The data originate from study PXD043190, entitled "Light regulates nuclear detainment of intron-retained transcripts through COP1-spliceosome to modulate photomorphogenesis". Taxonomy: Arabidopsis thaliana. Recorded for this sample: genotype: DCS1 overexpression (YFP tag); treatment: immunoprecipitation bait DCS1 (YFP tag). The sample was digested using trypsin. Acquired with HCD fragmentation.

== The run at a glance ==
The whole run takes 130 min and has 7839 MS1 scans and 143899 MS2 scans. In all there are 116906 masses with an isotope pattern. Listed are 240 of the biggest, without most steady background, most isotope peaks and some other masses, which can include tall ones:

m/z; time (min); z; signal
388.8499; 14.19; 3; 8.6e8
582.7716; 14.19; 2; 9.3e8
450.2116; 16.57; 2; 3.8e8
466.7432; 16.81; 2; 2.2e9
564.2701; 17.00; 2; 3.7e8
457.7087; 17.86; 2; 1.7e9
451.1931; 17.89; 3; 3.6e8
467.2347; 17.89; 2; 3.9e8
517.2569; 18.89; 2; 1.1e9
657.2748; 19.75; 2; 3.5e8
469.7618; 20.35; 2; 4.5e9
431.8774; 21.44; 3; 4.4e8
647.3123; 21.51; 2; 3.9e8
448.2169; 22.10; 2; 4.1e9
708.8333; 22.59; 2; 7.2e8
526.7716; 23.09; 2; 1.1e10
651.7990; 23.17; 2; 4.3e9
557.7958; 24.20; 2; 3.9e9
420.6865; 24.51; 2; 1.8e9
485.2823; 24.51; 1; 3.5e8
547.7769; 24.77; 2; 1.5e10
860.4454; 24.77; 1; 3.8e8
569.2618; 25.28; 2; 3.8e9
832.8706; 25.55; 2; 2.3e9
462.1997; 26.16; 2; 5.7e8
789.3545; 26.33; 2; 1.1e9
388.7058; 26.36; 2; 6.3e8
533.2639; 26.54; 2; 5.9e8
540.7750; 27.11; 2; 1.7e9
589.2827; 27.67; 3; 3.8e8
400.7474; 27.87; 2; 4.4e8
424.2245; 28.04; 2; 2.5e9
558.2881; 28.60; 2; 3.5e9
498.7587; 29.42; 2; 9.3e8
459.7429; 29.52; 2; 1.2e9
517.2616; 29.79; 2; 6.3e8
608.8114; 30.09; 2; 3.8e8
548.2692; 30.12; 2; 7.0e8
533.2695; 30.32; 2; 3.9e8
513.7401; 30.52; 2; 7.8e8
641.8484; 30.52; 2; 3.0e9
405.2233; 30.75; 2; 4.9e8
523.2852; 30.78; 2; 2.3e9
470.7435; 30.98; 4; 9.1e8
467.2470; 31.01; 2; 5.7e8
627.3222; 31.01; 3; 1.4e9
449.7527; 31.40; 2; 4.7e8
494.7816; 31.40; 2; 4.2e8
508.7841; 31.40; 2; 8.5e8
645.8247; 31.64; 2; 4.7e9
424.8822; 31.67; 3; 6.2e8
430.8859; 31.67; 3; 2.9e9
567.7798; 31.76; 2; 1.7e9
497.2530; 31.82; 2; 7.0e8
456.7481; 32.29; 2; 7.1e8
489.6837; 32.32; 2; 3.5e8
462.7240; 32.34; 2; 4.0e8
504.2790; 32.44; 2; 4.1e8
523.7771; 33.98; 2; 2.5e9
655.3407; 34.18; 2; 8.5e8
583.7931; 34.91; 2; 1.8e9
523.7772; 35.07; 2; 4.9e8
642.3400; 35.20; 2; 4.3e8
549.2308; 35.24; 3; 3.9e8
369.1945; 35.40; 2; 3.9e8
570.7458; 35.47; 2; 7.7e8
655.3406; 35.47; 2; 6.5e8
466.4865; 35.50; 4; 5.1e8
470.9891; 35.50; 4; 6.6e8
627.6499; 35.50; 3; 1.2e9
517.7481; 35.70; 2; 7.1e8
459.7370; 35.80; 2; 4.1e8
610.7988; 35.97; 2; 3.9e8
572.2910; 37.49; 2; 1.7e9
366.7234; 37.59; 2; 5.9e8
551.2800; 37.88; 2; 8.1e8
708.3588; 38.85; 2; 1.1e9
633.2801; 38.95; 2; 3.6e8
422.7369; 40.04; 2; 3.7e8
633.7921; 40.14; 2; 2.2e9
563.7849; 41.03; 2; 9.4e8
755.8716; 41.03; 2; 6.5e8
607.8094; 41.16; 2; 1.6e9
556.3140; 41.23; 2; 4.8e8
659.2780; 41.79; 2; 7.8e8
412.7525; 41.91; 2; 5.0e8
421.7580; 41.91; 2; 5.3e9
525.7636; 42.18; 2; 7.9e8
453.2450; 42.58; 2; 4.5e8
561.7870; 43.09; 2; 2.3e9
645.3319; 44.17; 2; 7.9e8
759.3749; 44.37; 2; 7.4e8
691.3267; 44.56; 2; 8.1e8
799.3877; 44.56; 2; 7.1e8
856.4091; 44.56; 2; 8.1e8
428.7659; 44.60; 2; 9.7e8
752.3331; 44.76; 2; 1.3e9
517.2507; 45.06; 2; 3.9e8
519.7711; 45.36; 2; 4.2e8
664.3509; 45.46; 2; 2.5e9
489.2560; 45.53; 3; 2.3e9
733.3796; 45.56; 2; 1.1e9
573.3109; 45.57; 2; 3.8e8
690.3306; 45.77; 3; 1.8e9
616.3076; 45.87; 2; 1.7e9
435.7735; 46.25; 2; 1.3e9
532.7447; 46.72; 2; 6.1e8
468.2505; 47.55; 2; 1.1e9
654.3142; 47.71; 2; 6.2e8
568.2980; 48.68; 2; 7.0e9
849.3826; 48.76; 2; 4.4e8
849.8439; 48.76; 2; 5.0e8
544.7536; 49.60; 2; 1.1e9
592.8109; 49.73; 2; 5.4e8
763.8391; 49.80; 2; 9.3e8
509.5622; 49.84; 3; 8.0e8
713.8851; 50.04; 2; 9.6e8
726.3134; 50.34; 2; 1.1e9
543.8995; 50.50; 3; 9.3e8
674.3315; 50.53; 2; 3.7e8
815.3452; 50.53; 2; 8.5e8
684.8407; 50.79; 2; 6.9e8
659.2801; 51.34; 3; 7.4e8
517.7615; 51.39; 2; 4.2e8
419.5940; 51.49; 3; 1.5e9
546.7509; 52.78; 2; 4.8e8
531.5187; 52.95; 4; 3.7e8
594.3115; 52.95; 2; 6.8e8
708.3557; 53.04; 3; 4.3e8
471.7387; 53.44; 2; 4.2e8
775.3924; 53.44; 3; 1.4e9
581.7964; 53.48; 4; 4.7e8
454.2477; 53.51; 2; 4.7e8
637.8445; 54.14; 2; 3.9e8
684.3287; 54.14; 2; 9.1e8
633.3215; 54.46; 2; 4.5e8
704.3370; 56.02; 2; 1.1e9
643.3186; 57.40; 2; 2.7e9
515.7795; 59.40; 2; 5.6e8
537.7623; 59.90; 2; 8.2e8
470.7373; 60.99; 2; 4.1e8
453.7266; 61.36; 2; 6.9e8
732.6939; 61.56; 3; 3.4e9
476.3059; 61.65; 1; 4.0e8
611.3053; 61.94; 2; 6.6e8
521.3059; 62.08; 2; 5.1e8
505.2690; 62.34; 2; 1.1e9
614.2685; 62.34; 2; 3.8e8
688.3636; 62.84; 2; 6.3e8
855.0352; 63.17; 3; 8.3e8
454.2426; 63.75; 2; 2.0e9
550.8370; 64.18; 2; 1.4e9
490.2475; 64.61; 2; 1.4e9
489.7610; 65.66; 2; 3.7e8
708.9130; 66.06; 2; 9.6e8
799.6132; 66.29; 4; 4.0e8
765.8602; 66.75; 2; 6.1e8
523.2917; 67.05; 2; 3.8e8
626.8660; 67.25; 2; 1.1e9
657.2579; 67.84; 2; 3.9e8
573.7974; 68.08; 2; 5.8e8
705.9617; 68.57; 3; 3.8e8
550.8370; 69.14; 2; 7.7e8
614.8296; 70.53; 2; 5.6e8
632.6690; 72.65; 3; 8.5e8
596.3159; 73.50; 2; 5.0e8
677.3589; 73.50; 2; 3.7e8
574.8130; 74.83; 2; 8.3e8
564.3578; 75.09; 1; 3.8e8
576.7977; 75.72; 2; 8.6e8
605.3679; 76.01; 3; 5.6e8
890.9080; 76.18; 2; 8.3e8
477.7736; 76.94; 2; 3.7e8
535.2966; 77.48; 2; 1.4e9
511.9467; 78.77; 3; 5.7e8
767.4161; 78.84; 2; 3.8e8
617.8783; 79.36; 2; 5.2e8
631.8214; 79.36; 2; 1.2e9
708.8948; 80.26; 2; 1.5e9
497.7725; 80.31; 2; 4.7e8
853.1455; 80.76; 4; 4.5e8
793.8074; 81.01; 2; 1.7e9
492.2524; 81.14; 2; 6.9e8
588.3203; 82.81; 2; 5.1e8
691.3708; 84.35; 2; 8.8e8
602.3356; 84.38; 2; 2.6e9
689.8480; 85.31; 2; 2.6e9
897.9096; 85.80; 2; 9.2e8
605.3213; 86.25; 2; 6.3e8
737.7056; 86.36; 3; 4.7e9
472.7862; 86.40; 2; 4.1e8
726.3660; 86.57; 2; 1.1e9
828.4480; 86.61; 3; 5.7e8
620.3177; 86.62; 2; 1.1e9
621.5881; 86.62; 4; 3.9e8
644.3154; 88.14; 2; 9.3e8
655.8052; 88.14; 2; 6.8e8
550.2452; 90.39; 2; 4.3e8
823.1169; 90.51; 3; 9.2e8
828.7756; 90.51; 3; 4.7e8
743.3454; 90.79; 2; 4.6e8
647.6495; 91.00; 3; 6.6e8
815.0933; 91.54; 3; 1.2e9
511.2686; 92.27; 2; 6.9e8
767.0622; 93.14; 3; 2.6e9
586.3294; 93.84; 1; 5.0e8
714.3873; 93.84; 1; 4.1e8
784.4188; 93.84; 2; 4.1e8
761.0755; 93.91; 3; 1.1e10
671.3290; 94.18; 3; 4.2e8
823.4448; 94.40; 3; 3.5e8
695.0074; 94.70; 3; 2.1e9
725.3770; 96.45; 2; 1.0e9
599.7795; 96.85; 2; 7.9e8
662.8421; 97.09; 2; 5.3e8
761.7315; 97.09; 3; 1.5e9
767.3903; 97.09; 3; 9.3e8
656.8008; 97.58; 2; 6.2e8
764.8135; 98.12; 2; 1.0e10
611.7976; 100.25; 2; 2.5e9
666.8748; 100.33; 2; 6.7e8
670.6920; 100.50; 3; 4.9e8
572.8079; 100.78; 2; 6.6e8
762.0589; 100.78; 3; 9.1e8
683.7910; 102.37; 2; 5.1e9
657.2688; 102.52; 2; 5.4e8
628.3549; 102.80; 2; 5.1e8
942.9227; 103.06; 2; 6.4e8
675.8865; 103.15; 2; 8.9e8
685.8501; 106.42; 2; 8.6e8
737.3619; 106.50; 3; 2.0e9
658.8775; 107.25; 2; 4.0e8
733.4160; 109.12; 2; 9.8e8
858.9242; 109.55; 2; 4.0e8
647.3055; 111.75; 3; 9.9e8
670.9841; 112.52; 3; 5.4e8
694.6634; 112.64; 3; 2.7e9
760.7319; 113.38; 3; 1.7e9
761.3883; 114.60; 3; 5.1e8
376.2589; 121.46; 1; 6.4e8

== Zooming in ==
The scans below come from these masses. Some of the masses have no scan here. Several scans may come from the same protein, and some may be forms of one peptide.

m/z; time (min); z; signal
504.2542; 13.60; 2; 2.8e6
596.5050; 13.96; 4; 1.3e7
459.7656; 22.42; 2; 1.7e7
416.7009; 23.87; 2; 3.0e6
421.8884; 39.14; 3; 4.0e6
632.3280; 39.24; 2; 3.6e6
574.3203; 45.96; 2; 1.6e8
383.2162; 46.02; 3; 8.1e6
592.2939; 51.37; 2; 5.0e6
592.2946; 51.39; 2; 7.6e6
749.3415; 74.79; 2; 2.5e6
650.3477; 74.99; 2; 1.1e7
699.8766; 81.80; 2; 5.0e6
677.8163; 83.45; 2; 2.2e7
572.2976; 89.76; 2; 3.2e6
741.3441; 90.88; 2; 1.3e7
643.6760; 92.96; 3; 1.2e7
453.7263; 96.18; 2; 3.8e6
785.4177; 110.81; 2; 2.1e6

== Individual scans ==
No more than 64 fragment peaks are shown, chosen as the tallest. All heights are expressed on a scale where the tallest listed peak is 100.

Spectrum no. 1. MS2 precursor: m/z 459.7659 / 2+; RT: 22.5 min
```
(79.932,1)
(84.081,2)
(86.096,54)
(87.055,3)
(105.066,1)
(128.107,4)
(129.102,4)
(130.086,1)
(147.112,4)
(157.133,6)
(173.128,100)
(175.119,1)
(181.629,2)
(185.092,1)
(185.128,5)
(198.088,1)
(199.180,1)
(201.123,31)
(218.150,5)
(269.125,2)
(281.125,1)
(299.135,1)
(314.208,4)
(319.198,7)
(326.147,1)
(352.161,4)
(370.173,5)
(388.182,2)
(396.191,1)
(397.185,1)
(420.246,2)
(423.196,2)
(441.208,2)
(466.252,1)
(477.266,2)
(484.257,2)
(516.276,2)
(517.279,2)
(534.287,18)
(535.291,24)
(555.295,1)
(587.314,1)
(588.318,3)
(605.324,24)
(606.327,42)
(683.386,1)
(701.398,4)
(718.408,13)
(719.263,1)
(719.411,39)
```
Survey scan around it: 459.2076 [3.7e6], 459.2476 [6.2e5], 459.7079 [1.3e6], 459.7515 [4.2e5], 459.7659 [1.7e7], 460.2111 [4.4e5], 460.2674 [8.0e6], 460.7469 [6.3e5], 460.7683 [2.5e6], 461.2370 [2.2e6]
Assignments: 84.081 [imm. K-NH3], 86.096 [imm. L/I], 129.102 [y(1)-H2O], 130.086 [y(1)-NH3], 147.112 [y(1)], 157.133 [int. IA-CO], 173.128 [a(2)], 185.128 [int. IA], 201.123 [b(2)], 218.150 [y(2)], 314.208 [b(3)], 319.198 [y(3)], 420.246 [y(4)], 477.266 [y(5)], 516.276 [y(6)-H2O], 534.287 [y(6)], 587.314 [y(7)-H2O], 605.324 [y(7)], 718.408 [y(8)]
Shortlist:
- SIIAGGTTAK (confidence 0.99)
Source protein: Protein HHL1, chloroplastic (HHL1, Q8LDL0)

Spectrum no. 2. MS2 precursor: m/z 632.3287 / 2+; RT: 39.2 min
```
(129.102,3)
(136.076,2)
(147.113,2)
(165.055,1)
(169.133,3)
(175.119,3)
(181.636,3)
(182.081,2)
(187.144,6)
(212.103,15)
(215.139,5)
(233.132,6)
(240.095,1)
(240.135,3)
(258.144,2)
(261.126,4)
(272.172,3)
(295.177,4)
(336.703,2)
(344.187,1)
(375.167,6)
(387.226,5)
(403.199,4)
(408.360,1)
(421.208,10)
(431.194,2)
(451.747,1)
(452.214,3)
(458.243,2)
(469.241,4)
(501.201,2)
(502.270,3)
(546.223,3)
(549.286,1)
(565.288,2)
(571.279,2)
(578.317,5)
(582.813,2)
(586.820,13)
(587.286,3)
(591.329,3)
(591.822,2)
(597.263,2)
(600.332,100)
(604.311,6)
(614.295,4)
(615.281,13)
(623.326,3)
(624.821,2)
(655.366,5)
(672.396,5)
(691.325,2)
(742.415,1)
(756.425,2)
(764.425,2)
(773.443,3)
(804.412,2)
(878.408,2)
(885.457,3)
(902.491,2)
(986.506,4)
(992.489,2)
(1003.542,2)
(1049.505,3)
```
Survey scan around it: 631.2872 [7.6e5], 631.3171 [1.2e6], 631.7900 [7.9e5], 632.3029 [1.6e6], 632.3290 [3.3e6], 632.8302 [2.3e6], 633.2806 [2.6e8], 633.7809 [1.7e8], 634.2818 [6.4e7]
Assignments: 175.119 [y(1)], 233.132 [a(2)], 261.126 [b(2)], 272.172 [y(2)], 336.703 [y(5)++], 387.226 [y(6)++], 451.747 [y(7)++], 502.270 [y(8)++], 600.332 [parent-CH4SO++], 623.326 [parent-H2O++], 655.366 [y(5)-NH3], 672.396 [y(5)], 756.425 [y(6)-NH3], 773.443 [y(6)], 885.457 [y(7)-NH3], 902.491 [y(7)], 986.506 [y(8)-NH3], 992.489 [b(8)], 1003.542 [y(8)]
Shortlist:
- M[Oxidation]LTETPFRPR (confidence 0.99)
Source protein: COX VIIa-like protein (C24_LOCUS18713, A0A5S9XUR7)

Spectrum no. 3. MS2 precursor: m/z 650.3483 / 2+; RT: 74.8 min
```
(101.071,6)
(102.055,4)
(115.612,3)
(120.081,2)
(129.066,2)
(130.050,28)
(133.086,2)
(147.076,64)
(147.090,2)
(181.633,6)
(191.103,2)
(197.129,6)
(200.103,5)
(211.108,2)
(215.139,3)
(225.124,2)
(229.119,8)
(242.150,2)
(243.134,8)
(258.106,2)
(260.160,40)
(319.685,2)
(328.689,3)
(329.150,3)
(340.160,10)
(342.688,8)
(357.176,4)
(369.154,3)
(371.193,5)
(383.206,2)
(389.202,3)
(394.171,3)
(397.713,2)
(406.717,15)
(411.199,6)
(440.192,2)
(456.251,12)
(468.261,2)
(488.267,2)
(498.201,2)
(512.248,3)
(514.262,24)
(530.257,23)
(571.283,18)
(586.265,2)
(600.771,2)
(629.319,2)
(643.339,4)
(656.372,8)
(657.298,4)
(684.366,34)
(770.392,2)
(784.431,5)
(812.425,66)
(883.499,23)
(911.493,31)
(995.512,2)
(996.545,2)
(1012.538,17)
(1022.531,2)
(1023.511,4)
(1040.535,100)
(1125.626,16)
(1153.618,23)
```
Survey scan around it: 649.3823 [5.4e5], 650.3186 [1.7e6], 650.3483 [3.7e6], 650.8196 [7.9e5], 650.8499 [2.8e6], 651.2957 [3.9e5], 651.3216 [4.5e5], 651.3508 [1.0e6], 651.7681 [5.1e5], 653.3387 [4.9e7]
Assignments: 101.071 [imm. Q], 102.055 [imm. E], 129.066 [y(1)-H2O], 130.050 [y(1)-NH3], 147.076 [y(1)], 229.119 [int. LD], 242.150 [y(2)-H2O], 243.134 [y(2)-NH3], 260.160 [y(2)], 342.688 [b(6)++], 357.176 [int. QVE], 371.193 [y(3)-H2O], 389.202 [y(3)], 397.713 [b(7)-H2O++], 406.717 [b(7)++], 456.251 [b(8)++], 488.267 [y(4)], 514.262 [b(4)], 571.283 [b(5)], 656.372 [a(6)], 684.366 [b(6)], 784.431 [a(7)], 812.425 [b(7)], 883.499 [a(8)], 911.493 [b(8)], 1012.538 [a(9)], 1022.531 [b(9)-H2O], 1023.511 [b(9)-NH3], 1040.535 [b(9)], 1125.626 [a(10)], 1153.618 [b(10)]
Shortlist:
- RELDGIQVELQ (confidence 0.99)
Source protein: Actin-depolymerizing factor 3 (ADF3, Q9ZSK4) (or a close relative)

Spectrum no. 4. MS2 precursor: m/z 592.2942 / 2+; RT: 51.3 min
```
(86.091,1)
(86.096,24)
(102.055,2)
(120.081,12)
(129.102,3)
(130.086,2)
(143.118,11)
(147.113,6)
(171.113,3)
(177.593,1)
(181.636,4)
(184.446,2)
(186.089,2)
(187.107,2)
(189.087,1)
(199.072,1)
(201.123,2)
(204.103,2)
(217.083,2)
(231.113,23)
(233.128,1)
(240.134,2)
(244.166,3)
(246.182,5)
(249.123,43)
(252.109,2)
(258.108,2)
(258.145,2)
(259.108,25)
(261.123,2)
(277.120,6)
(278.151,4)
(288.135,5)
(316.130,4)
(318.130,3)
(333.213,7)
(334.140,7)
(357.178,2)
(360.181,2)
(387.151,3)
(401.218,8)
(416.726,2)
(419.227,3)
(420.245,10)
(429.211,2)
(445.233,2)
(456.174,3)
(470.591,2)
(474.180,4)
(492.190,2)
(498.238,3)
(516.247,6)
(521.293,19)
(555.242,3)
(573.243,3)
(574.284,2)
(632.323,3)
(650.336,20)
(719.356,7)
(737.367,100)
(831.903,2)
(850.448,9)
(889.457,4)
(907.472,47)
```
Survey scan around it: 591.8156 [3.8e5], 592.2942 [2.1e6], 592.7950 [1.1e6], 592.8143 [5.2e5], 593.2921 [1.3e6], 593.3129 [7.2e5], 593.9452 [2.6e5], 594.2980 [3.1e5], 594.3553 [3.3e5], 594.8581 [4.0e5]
Assignments: 86.096 [imm. L/I], 102.055 [a(1)], 120.081 [imm. F], 129.102 [y(1)-H2O], 130.086 [y(1)-NH3], 143.118 [int. GL-CO], 147.113 [y(1)], 171.113 [int. GL], 187.107 [int. SV], 189.087 [int. TS], 199.072 [int. SE-H2O], 201.123 [int. LS], 217.083 [int. SE], 240.134 [int. GLS-H2O], 246.182 [y(2)], 249.123 [a(2)], 258.145 [int. GLS], 259.108 [b(2)-H2O], 277.120 [b(2)], 316.130 [b(3)-H2O], 318.130 [int. SET], 333.213 [y(3)], 334.140 [b(3)], 360.181 [y(7)-H2O++], 416.726 [y(8)-H2O++], 420.245 [y(4)], 429.211 [b(4)-H2O], 445.233 [y(9)-H2O++], 516.247 [b(5)-H2O], 521.293 [y(5)], 632.323 [y(6)-H2O], 650.336 [y(6)], 719.356 [y(7)-H2O], 737.367 [y(7)], 850.448 [y(8)], 889.457 [y(9)-H2O], 907.472 [y(9)]
Shortlist:
- EFGLSETSSVK (confidence 0.99)
Source protein: Beta carbonic anhydrase 1, chloroplastic (BCA1, P27140)

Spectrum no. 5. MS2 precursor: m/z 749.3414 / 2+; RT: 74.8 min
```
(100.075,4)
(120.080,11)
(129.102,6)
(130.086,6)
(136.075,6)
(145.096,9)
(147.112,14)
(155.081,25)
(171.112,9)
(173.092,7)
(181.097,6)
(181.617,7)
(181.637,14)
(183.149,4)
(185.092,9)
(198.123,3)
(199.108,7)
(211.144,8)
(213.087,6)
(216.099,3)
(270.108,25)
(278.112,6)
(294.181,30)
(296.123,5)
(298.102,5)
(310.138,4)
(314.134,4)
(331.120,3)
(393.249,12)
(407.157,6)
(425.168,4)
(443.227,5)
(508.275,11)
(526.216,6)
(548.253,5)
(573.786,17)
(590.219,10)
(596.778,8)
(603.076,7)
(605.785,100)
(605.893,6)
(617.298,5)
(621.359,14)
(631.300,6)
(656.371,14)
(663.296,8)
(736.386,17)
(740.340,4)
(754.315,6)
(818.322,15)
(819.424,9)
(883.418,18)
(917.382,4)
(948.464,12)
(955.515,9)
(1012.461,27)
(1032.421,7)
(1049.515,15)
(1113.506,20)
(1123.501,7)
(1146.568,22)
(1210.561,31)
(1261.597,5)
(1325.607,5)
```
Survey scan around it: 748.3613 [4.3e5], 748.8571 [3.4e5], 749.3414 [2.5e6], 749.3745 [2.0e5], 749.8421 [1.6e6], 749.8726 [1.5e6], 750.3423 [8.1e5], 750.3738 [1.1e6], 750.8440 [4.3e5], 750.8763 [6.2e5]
Assignments: 120.080 [imm. F], 129.102 [y(1)-H2O], 130.086 [y(1)-NH3], 145.096 [a(2)], 147.112 [y(1)], 155.081 [b(2)-H2O], 171.112 [int. PT-CO], 173.092 [b(2)], 181.097 [int. PT-H2O], 185.092 [int. DP-CO], 199.108 [int. PT], 213.087 [int. DP], 270.108 [b(3)-H2O], 294.181 [y(2)], 296.123 [int. TDP-H2O], 314.134 [int. TDP], 393.249 [y(3)], 508.275 [y(4)], 548.253 [y(9)-H2O++], 573.786 [y(10)-CH4SO++], 596.778 [y(10)-H2O++], 605.785 [y(10)++], 621.359 [y(5)], 631.300 [y(11)-CH4SO++], 663.296 [y(11)++], 736.386 [y(6)], 740.340 [parent-H2O++], 819.424 [y(7)-CH4SO], 883.418 [y(7)], 948.464 [y(8)-CH4SO], 1012.461 [y(8)], 1049.515 [y(9)-CH4SO], 1113.506 [y(9)], 1146.568 [y(10)-CH4SO], 1210.561 [y(10)], 1261.597 [y(11)-CH4SO]
Shortlist:
- ATDPTEM[Oxidation]DLDVFK (confidence 0.99)
Source protein: Actin-depolymerizing factor 3 (ADF3, Q9ZSK4)

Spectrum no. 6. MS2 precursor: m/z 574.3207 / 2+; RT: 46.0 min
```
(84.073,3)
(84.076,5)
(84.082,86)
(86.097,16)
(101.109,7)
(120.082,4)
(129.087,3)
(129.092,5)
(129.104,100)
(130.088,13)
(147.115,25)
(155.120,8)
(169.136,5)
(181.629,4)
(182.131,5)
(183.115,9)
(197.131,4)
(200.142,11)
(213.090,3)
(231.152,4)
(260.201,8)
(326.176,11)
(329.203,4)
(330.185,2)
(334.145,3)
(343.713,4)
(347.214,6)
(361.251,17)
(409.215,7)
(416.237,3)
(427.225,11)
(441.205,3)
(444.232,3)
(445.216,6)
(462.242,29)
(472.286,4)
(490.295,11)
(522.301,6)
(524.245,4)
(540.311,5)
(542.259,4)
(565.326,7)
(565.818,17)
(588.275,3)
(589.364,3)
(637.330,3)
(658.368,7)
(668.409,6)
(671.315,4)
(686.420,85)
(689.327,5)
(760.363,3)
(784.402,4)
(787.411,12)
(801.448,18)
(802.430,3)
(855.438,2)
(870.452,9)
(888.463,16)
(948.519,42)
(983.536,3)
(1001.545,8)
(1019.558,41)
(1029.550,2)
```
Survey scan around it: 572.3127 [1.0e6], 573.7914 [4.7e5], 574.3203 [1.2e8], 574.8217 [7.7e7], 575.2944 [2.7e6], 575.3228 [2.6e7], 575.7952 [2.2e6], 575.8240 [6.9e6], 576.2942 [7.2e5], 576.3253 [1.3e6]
Assignments: 84.082 [imm. K-NH3], 86.097 [imm. L/I], 101.109 [a(1)], 120.082 [imm. F], 129.104 [y(1)-H2O], 130.088 [y(1)-NH3], 147.115 [y(1)], 169.136 [int. PV-CO], 182.131 [b(2)-H2O], 183.115 [b(2)-NH3], 197.131 [int. PV], 200.142 [b(2)], 213.090 [int. DP], 260.201 [y(2)], 326.176 [int. PVE], 329.203 [b(3)-H2O], 330.185 [b(3)-NH3], 334.145 [int. AFD], 343.713 [y(6)++], 347.214 [b(3)], 361.251 [y(3)], 427.225 [int. PVET], 441.205 [int. DPVE], 444.232 [b(4)-H2O], 445.216 [b(4)-NH3], 462.242 [b(4)], 472.286 [y(4)-H2O], 490.295 [y(4)], 540.311 [int. PVETI], 565.326 [parent-H2O++], 565.818 [parent-NH3++], 589.364 [y(5)], 658.368 [b(6)], 668.409 [y(6)-H2O], 686.420 [y(6)], 787.411 [b(7)], 801.448 [y(7)], 870.452 [b(8)-H2O], 888.463 [b(8)], 948.519 [y(8)], 983.536 [b(9)-H2O], 1001.545 [b(9)], 1019.558 [y(9)]
Shortlist:
- KAFDPVETIK (confidence 0.99)
Source protein: Beta carbonic anhydrase 1, chloroplastic (BCA1, P27140)

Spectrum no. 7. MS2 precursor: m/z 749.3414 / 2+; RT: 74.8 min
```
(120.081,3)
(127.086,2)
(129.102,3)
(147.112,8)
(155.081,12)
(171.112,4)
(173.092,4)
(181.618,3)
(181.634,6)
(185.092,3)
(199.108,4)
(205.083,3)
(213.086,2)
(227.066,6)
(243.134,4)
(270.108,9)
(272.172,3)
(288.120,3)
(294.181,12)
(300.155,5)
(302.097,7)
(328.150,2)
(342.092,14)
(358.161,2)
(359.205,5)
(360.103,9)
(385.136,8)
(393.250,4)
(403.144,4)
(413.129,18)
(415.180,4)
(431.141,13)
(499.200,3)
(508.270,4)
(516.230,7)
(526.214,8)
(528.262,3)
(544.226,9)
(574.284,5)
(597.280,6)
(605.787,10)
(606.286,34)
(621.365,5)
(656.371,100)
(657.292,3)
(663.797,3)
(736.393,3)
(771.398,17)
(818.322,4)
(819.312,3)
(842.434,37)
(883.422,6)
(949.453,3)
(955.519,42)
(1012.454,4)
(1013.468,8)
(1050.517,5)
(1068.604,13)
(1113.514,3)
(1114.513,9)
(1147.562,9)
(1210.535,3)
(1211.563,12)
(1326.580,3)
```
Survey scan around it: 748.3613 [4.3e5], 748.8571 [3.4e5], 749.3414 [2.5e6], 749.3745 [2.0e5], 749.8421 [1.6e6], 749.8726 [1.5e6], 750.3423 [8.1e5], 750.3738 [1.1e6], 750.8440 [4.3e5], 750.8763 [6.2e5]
Same precursor as scan 5 and at about the same time. The peaks in common include scan 5's y(3), y(4), y(5), y(6), y(7), y(8), y(9) and y(10)++.
Assignments: 120.081 [imm. F], 129.102 [y(1)-H2O], 147.112 [y(1)], 155.081 [b(2)-H2O], 173.092 [b(2)], 270.108 [b(3)-H2O], 288.120 [b(3)], 294.181 [y(2)], 393.250 [y(3)], 508.270 [y(4)], 597.280 [y(10)-NH3++], 605.787 [y(10)++], 621.365 [y(5)], 736.393 [y(6)], 883.422 [y(7)], 1012.454 [y(8)], 1113.514 [y(9)]
Shortlist:
- ATDPTEM[Oxidation]DLDVFK (confidence 0.99)
Source protein: Actin-depolymerizing factor 3 (ADF3, Q9ZSK4)

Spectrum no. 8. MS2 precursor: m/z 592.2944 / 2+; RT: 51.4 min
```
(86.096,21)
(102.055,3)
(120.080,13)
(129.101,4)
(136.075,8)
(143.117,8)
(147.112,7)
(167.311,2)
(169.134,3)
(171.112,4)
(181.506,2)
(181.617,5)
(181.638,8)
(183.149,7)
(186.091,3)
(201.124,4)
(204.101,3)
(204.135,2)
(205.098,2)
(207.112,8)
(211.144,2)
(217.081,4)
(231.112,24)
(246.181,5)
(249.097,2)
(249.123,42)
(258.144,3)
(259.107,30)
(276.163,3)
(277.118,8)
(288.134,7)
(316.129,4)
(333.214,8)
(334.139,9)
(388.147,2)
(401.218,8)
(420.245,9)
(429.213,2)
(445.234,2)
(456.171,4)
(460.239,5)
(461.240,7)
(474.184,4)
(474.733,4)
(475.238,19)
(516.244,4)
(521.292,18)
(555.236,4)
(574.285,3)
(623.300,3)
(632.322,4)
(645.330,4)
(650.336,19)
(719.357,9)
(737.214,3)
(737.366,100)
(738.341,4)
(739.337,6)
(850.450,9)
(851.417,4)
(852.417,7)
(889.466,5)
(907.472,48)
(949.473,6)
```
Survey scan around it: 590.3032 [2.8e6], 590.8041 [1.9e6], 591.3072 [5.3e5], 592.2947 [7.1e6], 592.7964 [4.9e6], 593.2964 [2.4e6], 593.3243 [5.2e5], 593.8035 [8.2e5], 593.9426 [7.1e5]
Same precursor as scan 4 and at about the same time. Recurring here: scan 4's y(2), y(3), y(4), y(5), y(6), y(7), y(8) and y(9).
Assignments: 86.096 [imm. L/I], 102.055 [a(1)], 120.080 [imm. F], 129.101 [y(1)-H2O], 143.117 [int. GL-CO], 147.112 [y(1)], 171.112 [int. GL], 201.124 [int. LS], 205.098 [int. FG], 217.081 [int. SE], 246.181 [y(2)], 249.123 [a(2)], 258.144 [int. GLS], 259.107 [b(2)-H2O], 277.118 [b(2)], 316.129 [b(3)-H2O], 333.214 [y(3)], 334.139 [b(3)], 420.245 [y(4)], 429.213 [b(4)-H2O], 445.234 [y(9)-H2O++], 516.244 [b(5)-H2O], 521.292 [y(5)], 632.322 [y(6)-H2O], 650.336 [y(6)], 719.357 [y(7)-H2O], 737.366 [y(7)], 850.450 [y(8)], 889.466 [y(9)-H2O], 907.472 [y(9)]
Shortlist:
- EFGLSETSSVK (confidence 0.99)
Source protein: Beta carbonic anhydrase 1, chloroplastic (BCA1, P27140)

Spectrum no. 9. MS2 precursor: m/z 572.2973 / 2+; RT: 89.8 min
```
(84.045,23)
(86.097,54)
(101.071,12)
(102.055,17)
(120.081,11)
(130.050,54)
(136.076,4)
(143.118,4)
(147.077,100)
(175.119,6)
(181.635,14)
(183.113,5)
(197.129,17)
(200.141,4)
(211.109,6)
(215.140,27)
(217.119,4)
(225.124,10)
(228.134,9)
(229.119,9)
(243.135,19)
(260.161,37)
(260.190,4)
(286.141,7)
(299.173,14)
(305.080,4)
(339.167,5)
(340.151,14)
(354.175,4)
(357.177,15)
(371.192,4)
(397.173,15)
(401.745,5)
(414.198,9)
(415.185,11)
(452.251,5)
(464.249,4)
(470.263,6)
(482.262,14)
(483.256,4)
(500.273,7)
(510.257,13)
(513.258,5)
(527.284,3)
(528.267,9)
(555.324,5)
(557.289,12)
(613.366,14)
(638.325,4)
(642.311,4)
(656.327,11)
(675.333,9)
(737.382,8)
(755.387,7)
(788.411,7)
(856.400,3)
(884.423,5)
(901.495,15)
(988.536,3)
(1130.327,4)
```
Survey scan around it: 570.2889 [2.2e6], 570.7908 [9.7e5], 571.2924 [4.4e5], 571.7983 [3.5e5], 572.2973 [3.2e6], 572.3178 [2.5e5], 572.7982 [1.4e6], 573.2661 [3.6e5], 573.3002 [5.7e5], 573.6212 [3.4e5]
Relative to scan 3, this peptide measures about 156.10 Da lighter. The peaks in common include scan 3's y(1) and y(2). Shifted by that mass: scan 3's b(5) to 415.185 (b(4) here), b(6) to 528.267 (b(5) here), b(7) to 656.327 (b(6) here), b(8) to 755.387 (b(7) here).
Assignments: 84.045 [imm. E-H2O], 86.097 [imm. L/I], 101.071 [imm. Q], 102.055 [a(1)], 130.050 [y(1)-NH3], 147.077 [y(1)], 200.141 [int. QV-CO], 215.140 [a(2)], 225.124 [b(2)-H2O], 228.134 [int. QV], 229.119 [int. LD], 243.135 [b(2)], 260.161 [y(2)], 286.141 [int. LDG], 299.173 [int. GIQ], 339.167 [int. QVE-H2O], 340.151 [b(3)-H2O], 357.177 [int. QVE], 371.192 [y(3)-H2O], 397.173 [b(4)-H2O], 414.198 [int. DGIQ], 415.185 [b(4)], 470.263 [y(4)-H2O], 500.273 [a(5)], 510.257 [b(5)-H2O], 528.267 [b(5)], 638.325 [b(6)-H2O], 656.327 [b(6)], 737.382 [b(7)-H2O], 755.387 [b(7)]
Shortlist:
- ELDGIQVELQ (confidence 0.99)
Source protein: Actin-depolymerizing factor 3 (ADF3, Q9ZSK4) (or a close relative)

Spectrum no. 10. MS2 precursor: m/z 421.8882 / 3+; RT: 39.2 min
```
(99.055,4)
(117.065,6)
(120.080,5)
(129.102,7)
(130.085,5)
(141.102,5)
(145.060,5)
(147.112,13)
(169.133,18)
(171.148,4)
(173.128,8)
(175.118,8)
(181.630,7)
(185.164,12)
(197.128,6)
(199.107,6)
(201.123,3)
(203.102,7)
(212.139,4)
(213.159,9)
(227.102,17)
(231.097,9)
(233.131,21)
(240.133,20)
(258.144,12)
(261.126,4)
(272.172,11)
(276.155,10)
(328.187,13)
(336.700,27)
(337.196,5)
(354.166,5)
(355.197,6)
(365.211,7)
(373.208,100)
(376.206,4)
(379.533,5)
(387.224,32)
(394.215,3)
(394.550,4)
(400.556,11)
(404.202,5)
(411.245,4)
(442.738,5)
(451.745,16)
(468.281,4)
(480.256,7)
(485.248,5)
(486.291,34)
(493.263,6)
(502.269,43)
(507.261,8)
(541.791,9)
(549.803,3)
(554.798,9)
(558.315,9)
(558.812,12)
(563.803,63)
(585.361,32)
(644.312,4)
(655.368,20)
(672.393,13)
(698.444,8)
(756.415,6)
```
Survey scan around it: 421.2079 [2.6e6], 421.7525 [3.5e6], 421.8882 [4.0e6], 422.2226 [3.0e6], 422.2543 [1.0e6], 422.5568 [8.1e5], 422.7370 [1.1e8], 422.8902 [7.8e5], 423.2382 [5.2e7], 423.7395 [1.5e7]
Same neutral mass as scan 2, at another charge and at about the same time. The peaks in common include that scan's b(2), y(1), y(2), y(5), y(5)++, y(6)++, y(7)++ and y(8)++.
Assignments: 120.080 [imm. F], 175.118 [y(1)], 197.128 [b(2)-CH4SO], 233.131 [a(2)], 261.126 [b(2)], 272.172 [y(2)], 328.187 [y(5)-NH3++], 336.700 [y(5)++], 387.224 [y(6)++], 400.556 [parent-CH4SO+++], 411.245 [y(3)-NH3], 442.738 [y(7)-H2O++], 451.745 [y(7)++], 493.263 [y(8)-H2O++], 502.269 [y(8)++], 549.803 [y(9)-H2O++], 558.315 [y(4)-NH3], 558.812 [y(9)++], 655.368 [y(5)-NH3], 672.393 [y(5)], 756.415 [y(6)-NH3]
Shortlist:
- M[Oxidation]LTETPFRPR (confidence 0.99)
Source protein: COX VIIa-like protein (C24_LOCUS18713, A0A5S9XUR7)

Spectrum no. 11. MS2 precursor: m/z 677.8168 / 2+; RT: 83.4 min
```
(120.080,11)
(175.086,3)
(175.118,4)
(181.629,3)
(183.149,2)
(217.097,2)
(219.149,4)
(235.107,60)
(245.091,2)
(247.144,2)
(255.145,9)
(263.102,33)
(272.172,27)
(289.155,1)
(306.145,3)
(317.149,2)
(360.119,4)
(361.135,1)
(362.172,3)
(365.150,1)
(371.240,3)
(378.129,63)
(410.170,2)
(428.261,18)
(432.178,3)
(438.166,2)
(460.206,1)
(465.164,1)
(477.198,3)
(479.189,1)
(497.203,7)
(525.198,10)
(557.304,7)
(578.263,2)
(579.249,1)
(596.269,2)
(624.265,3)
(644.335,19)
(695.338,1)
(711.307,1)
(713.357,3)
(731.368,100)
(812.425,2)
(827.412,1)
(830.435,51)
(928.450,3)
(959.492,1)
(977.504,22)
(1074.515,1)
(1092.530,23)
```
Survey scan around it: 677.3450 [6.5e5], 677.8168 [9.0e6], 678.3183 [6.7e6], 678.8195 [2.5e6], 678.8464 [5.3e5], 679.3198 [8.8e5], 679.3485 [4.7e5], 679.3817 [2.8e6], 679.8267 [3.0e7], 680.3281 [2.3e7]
Assignments: 120.080 [imm. F], 175.118 [y(1)], 219.149 [int. FV-CO], 235.107 [a(2)], 245.091 [b(2)-H2O], 247.144 [int. FV], 255.145 [y(2)-NH3], 263.102 [b(2)], 272.172 [y(2)], 360.119 [b(3)-H2O], 361.135 [int. SSEG], 362.172 [int. DFV], 371.240 [y(3)], 378.129 [b(3)], 410.170 [int. FDF], 428.261 [y(4)], 497.203 [a(4)], 525.198 [b(4)], 557.304 [y(5)], 596.269 [a(5)], 624.265 [b(5)], 644.335 [y(6)], 713.357 [y(7)-H2O], 731.368 [y(7)], 812.425 [y(8)-H2O], 830.435 [y(8)], 959.492 [y(9)-H2O], 977.504 [y(9)], 1074.515 [y(10)-H2O], 1092.530 [y(10)]
Shortlist:
- DFDFVSSEGVPR (confidence 0.99)
Source protein: Actin-depolymerizing factor 3 (ADF3, Q9ZSK4)

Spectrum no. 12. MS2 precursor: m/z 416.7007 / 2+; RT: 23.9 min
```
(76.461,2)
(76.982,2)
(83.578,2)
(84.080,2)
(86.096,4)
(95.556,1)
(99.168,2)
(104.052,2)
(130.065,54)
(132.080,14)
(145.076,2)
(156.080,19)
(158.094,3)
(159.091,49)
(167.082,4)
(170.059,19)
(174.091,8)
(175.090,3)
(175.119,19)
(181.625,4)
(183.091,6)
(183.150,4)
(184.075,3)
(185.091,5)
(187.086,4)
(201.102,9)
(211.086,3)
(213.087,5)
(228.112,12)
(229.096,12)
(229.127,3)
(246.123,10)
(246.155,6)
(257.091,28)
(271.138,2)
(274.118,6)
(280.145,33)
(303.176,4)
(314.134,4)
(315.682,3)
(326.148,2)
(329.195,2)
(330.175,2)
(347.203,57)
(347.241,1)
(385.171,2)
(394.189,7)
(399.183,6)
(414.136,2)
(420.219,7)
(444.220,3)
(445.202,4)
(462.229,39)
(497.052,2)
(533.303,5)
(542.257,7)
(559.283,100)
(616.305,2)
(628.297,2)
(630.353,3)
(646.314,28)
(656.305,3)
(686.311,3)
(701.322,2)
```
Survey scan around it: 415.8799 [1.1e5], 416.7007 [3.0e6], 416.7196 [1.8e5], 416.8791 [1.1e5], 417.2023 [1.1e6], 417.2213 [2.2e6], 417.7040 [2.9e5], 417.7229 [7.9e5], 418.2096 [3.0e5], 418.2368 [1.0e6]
Assignments: 158.094 [y(1)-NH3], 159.091 [imm. W], 167.082 [int. SP-H2O], 175.119 [y(1)], 185.091 [int. SP], 213.087 [int. PD], 229.127 [y(2)-NH3], 246.123 [a(2)], 246.155 [y(2)], 271.138 [y(5)-H2O++], 274.118 [b(2)], 280.145 [y(5)++], 314.134 [int. PDT], 329.195 [y(3)-H2O], 330.175 [y(3)-NH3], 347.203 [y(3)], 385.171 [int. PDTA], 444.220 [y(4)-H2O], 445.202 [y(4)-NH3], 462.229 [y(4)], 542.257 [y(5)-NH3], 559.283 [y(5)], 628.297 [y(6)-H2O], 646.314 [y(6)]
Shortlist:
- WSPDTAR (confidence 0.99)
Source protein: Actin-depolymerizing factor 3 (ADF3, Q9ZSK4)

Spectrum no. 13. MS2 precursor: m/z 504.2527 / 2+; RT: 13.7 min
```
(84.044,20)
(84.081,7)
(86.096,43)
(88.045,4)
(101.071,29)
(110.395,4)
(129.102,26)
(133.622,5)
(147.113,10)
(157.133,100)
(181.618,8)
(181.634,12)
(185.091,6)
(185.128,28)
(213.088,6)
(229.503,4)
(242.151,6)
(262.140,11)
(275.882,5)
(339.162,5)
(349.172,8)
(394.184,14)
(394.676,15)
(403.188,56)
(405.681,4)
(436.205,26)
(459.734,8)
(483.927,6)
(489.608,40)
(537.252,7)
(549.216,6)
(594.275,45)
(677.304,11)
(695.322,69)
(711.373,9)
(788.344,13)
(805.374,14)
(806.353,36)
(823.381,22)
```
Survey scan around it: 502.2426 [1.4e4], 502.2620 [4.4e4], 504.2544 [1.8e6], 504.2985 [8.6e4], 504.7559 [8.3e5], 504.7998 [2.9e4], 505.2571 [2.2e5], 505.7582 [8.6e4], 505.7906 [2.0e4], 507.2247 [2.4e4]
Assignments: 84.044 [imm. Q-NH3], 84.081 [imm. K-NH3], 86.096 [imm. L/I], 101.071 [imm. Q], 129.102 [y(1)-H2O], 147.113 [y(1)], 157.133 [a(2)], 185.128 [b(2)], 242.151 [int. LQ], 262.140 [y(2)], 339.162 [y(7)-H2O++], 349.172 [y(3)], 403.188 [y(8)-H2O++], 436.205 [y(4)], 459.734 [y(9)-H2O++], 537.252 [y(5)], 594.275 [y(6)], 695.322 [y(7)], 805.374 [y(8)-H2O], 806.353 [y(8)-NH3], 823.381 [y(8)]
Shortlist:
- ALQTGTSSDK (confidence 0.99)
Source protein: Beta carbonic anhydrase 1, chloroplastic (BCA1, P27140)

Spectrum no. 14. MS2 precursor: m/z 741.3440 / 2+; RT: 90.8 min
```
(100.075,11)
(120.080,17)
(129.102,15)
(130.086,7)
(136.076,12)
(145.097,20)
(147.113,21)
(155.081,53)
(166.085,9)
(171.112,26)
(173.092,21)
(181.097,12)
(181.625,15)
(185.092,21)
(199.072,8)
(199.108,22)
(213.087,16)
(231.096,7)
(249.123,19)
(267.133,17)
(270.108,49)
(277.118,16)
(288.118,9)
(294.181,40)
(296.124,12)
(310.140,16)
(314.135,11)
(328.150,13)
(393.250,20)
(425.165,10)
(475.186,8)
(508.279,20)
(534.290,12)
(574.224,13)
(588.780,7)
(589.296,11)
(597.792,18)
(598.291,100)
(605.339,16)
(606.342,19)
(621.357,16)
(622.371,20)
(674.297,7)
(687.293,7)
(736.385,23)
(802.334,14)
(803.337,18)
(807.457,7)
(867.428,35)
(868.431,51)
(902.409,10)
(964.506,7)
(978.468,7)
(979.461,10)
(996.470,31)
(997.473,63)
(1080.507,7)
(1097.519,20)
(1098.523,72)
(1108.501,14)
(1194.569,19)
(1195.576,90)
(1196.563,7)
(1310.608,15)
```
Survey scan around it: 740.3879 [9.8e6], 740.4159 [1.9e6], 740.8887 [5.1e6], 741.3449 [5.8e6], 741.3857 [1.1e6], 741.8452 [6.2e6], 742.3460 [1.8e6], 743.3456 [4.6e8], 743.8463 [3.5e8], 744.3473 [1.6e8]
Compared with scan 5, the neutral mass is about 15.99 Da lighter. The peaks in common include scan 5's b(2), y(1), y(2), y(3), y(4), y(5) and y(6). Shifted by that mass, divided by the ion's charge: scan 5's y(7) to 867.428, y(8) to 996.470, y(9) to 1097.519, y(10) to 1194.569, y(10)++ to 597.792.
Assignments: 120.080 [imm. F], 129.102 [y(1)-H2O], 130.086 [y(1)-NH3], 145.097 [a(2)], 147.113 [y(1)], 155.081 [b(2)-H2O], 173.092 [b(2)], 270.108 [b(3)-H2O], 288.118 [b(3)], 294.181 [y(2)], 296.124 [int. TDP-H2O], 310.140 [int. PTE-H2O], 314.135 [int. TDP], 328.150 [int. PTE], 393.250 [y(3)], 475.186 [int. MDLD], 508.279 [y(4)], 588.780 [y(10)-H2O++], 597.792 [y(10)++], 621.357 [y(5)], 736.385 [y(6)], 867.428 [y(7)], 978.468 [y(8)-H2O], 996.470 [y(8)], 1097.519 [y(9)], 1194.569 [y(10)]
Shortlist:
- ATDPTEMDLDVFK (confidence 0.99)
Source protein: Actin-depolymerizing factor 3 (ADF3, Q9ZSK4)

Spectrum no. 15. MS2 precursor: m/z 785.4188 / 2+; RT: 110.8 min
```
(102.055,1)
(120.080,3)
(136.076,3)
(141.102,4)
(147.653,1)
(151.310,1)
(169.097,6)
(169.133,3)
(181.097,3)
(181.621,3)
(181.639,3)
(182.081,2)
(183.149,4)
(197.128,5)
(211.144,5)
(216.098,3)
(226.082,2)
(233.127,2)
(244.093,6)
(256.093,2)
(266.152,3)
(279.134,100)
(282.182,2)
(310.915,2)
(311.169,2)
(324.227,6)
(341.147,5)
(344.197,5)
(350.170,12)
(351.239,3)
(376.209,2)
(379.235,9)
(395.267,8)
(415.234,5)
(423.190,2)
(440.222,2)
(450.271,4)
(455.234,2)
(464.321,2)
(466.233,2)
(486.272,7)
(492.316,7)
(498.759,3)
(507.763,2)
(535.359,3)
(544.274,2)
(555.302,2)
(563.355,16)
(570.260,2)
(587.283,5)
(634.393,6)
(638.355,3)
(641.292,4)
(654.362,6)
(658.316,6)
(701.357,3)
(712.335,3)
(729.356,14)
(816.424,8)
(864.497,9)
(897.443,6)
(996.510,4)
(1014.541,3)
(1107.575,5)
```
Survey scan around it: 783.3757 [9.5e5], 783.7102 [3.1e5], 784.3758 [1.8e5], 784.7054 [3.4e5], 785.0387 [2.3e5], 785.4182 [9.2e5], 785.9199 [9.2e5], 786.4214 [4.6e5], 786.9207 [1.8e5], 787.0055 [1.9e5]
Assignments: 102.055 [imm. E], 120.080 [imm. F], 136.076 [imm. Y], 141.102 [int. AP-CO], 169.097 [int. AP], 169.133 [int. PV-CO], 182.081 [y(1)], 183.149 [int. PI-CO], 197.128 [int. PV], 211.144 [int. PI], 216.098 [a(2)], 226.082 [b(2)-H2O], 244.093 [b(2)], 266.152 [int. PAP], 279.134 [y(2)], 282.182 [int. API], 311.169 [int. AAPA], 324.227 [int. PII], 341.147 [b(3)], 344.197 [int. PVF], 350.170 [y(3)], 379.235 [int. PAPI], 395.267 [int. APII], 415.234 [int. PVFA], 423.190 [b(4)-NH3], 486.272 [int. PVFAA], 492.316 [int. PAPII], 563.355 [int. PAPIIA], 570.260 [b(5)-NH3], 587.283 [b(5)], 641.292 [b(6)-NH3], 658.316 [b(6)], 701.357 [a(7)], 712.335 [b(7)-NH3], 729.356 [b(7)], 897.443 [b(9)], 1107.575 [b(11)]
Shortlist:
- NEPVFAAPAPIIAPY (confidence 0.99)
Source protein: Beta carbonic anhydrase 1, chloroplastic (BCA1, P27140)

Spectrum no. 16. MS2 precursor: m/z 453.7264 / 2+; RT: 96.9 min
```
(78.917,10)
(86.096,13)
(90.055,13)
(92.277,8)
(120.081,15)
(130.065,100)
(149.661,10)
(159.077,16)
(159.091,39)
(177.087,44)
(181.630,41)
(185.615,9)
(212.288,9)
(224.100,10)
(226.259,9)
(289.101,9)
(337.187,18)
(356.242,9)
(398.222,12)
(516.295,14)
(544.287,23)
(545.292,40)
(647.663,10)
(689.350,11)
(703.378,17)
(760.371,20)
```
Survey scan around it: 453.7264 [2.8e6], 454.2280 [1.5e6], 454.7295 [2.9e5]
Assignments: none
Shortlist: unidentified

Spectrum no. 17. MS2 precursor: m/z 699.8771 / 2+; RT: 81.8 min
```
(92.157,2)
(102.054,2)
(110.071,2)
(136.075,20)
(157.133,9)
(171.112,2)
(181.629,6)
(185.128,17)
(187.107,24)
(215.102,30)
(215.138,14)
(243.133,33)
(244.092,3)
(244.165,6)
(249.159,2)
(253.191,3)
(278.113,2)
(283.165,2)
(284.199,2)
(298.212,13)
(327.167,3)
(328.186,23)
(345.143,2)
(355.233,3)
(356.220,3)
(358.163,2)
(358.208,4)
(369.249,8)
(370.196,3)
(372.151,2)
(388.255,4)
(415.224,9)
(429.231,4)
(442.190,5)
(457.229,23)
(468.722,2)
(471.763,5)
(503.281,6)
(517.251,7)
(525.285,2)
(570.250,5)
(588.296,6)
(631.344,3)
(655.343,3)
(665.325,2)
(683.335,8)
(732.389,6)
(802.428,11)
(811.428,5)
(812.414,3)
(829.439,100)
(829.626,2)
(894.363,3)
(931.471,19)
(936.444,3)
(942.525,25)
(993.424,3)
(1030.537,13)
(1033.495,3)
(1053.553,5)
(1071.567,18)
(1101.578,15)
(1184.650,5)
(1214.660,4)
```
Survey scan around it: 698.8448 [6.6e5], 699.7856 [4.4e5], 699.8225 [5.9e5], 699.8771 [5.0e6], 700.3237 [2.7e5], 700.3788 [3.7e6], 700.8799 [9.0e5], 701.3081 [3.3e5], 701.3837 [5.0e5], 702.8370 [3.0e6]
Assignments: 102.054 [imm. E], 187.107 [a(2)], 215.102 [b(2)], 215.138 [int. IE-CO], 243.133 [int. IE], 244.092 [int. QD], 327.167 [int. PTQ], 328.186 [b(3)], 356.220 [int. IEL], 372.151 [int. QDQ], 388.255 [y(3)], 415.224 [y(7)++], 429.231 [a(4)], 442.190 [int. PTQD], 457.229 [b(4)], 471.763 [y(8)++], 503.281 [y(4)], 570.250 [int. PTQDQ], 631.344 [y(5)], 683.335 [int. PTQDQL], 732.389 [y(6)], 811.428 [y(7)-H2O], 812.414 [y(7)-NH3], 829.439 [y(7)], 942.525 [y(8)], 1053.553 [y(9)-H2O], 1071.567 [y(9)], 1184.650 [y(10)]
Shortlist:
- DVIELPTQDQLK (confidence 0.99)
Source protein: Protein HHL1, chloroplastic (HHL1, Q8LDL0)

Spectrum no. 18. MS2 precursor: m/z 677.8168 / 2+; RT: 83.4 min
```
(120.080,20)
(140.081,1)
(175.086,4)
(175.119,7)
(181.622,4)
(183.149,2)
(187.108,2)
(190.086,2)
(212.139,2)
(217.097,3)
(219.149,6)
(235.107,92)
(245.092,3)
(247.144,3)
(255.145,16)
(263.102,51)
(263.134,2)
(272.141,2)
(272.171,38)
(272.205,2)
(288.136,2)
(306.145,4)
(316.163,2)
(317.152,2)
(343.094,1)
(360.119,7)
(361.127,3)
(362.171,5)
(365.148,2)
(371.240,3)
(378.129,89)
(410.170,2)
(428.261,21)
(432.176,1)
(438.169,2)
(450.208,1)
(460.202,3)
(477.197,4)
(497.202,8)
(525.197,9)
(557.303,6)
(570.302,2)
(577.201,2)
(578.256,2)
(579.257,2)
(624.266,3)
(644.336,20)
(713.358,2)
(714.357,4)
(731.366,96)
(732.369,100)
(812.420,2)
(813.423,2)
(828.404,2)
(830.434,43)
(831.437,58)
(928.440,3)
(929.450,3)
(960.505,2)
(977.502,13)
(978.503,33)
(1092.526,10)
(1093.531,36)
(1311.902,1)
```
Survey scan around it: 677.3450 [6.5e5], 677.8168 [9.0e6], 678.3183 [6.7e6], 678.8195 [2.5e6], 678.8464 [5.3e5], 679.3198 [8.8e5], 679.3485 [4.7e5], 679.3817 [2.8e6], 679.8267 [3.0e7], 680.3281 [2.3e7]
The same precursor as scan 11 and at about the same time. Shared peaks include scan 11's y(3), y(4), y(5), y(6), y(7), y(8), y(9) and y(10).
Assignments: 120.080 [imm. F], 175.119 [y(1)], 187.108 [int. VS], 219.149 [int. FV-CO], 235.107 [a(2)], 245.092 [b(2)-H2O], 247.144 [int. FV], 255.145 [y(2)-NH3], 263.102 [b(2)], 272.171 [y(2)], 360.119 [b(3)-H2O], 362.171 [int. DFV], 371.240 [y(3)], 378.129 [b(3)], 410.170 [int. FDF], 428.261 [y(4)], 497.202 [a(4)], 525.197 [b(4)], 557.303 [y(5)], 624.266 [b(5)], 644.336 [y(6)], 713.358 [y(7)-H2O], 731.366 [y(7)], 812.420 [y(8)-H2O], 813.423 [y(8)-H2O isotope], 830.434 [y(8)], 977.502 [y(9)], 1092.526 [y(10)]
Shortlist:
- DFDFVSSEGVPR (confidence 0.99)
Source protein: Actin-depolymerizing factor 3 (ADF3, Q9ZSK4)

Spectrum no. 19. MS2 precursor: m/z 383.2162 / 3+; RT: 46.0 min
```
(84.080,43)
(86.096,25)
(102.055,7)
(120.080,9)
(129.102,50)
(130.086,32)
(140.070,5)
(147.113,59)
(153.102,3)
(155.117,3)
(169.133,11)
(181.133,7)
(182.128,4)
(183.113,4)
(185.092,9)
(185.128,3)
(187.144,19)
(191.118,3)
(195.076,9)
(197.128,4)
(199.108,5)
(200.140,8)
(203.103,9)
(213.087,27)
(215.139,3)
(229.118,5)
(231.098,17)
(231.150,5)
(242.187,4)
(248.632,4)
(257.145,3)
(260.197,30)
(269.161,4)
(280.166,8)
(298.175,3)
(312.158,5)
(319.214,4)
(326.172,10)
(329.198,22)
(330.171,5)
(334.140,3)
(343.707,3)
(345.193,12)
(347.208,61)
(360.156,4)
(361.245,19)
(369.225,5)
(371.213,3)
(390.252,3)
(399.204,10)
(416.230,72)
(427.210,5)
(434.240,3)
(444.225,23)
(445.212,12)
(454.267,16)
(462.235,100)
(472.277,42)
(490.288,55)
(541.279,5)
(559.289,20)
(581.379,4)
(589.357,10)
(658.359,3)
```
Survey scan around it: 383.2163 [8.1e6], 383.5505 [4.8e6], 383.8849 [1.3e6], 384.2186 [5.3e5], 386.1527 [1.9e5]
The same neutral mass as scan 6, at another charge and at about the same time. Recurring here: scan 6's b(4), b(6), y(1), y(2), y(3), y(4), y(5) and y(6)++.
Assignments: 84.080 [imm. K-NH3], 86.096 [imm. L/I], 102.055 [imm. E], 120.080 [imm. F], 129.102 [y(1)-H2O], 130.086 [y(1)-NH3], 147.113 [y(1)], 169.133 [int. PV-CO], 182.128 [b(2)-H2O], 183.113 [b(2)-NH3], 185.092 [int. DP-CO], 187.144 [int. TI-CO], 197.128 [int. PV], 200.140 [b(2)], 203.103 [int. ET-CO], 213.087 [int. DP], 215.139 [int. TI], 229.118 [int. VE], 231.098 [int. ET], 242.187 [y(2)-H2O], 260.197 [y(2)], 312.158 [int. DPV], 319.214 [a(3)], 326.172 [int. PVE], 329.198 [b(3)-H2O], 334.140 [int. AFD], 343.707 [y(6)++], 347.208 [b(3)], 360.156 [int. FDP], 361.245 [y(3)], 434.240 [a(4)], 444.225 [b(4)-H2O], 445.212 [b(4)-NH3], 462.235 [b(4)], 472.277 [y(4)-H2O], 490.288 [y(4)], 541.279 [b(5)-H2O], 559.289 [b(5)], 589.357 [y(5)], 658.359 [b(6)]
Shortlist:
- KAFDPVETIK (confidence 0.99)
Source protein: Beta carbonic anhydrase 1, chloroplastic (BCA1, P27140)

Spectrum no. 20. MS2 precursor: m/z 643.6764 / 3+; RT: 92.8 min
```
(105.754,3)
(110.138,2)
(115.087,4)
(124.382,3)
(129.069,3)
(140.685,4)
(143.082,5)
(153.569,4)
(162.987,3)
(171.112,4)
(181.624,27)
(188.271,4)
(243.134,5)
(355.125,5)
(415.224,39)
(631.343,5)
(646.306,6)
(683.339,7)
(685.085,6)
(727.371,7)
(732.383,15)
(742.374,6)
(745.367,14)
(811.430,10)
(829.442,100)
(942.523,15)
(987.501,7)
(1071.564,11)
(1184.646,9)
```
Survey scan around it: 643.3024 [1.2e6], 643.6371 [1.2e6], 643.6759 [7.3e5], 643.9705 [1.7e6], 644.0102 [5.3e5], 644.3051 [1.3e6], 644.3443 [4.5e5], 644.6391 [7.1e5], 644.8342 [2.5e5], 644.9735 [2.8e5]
Compared with scan 17, this peptide measures about 530.27 Da heavier. Recurring here: that scan's y(5), y(6), y(7), y(7)++, y(8), y(9) and y(10). Shifted by that mass: that scan's b(2) to 745.367 (b(8) here), b(4) to 987.501 (b(10) here).
Assignments: 115.087 [a(2)], 143.082 [b(2)], 243.134 [int. IE], 415.224 [y(7)++], 631.343 [y(5)], 646.306 [b(7)], 683.339 [int. PTQDQL], 727.371 [b(8)-H2O], 732.383 [y(6)], 745.367 [b(8)], 811.430 [y(7)-H2O], 829.442 [y(7)], 942.523 [y(8)], 987.501 [b(10)], 1071.564 [y(9)], 1184.646 [y(10)]
Shortlist:
- AALSTSDVIELPTQDQLK (confidence 0.90)
Source protein: Protein HHL1, chloroplastic (HHL1, Q8LDL0)

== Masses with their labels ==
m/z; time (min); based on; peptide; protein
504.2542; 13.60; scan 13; ALQTGTSSDK; BCA1
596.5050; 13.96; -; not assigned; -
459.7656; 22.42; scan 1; SIIAGGTTAK; HHL1
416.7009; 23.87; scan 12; WSPDTAR; ADF3
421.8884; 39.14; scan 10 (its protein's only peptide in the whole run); M[Oxidation]LTETPFRPR; COX VIIa-like protein (A0A5S9XUR7) (rests on one peptide)
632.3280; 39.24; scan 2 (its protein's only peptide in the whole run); M[Oxidation]LTETPFRPR; COX VIIa-like protein (A0A5S9XUR7) (rests on one peptide)
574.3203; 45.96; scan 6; KAFDPVETIK; BCA1
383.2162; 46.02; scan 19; KAFDPVETIK; BCA1
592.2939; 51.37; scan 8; EFGLSETSSVK; BCA1
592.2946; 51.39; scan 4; EFGLSETSSVK; BCA1
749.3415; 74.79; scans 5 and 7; ATDPTEM[Oxidation]DLDVFK; ADF3
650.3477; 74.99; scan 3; RELDGIQVELQ; ADF3 (or a close relative)
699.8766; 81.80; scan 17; DVIELPTQDQLK; HHL1
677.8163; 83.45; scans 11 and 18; DFDFVSSEGVPR; ADF3
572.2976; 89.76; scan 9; ELDGIQVELQ; ADF3 (or a close relative)
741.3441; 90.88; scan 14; ATDPTEMDLDVFK; ADF3
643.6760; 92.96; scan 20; AALSTSDVIELPTQDQLK; HHL1
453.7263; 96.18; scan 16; not assigned; -
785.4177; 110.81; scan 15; NEPVFAAPAPIIAPY; BCA1

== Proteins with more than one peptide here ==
- Scans 1, 17 and 20: 3 peptides of Protein HHL1, chloroplastic (HHL1, Q8LDL0). These scans cover residues 99-108 and 173-190 of its 231 residues.
- Scans 3, 5, 7, 9, 11, 12, 14 and 18: 5 peptides of Actin-depolymerizing factor 3 (ADF3, Q9ZSK4). These scans cover residues 71-82, 90-96 and 112-135 of its 139 residues. 2 of the peptides could also come from a close relative.
- Scans 4, 6, 8, 13, 15 and 19: 4 peptides of Beta carbonic anhydrase 1, chloroplastic (BCA1, P27140). These scans cover residues 59-73, 114-133 and 327-337 of its 347 residues.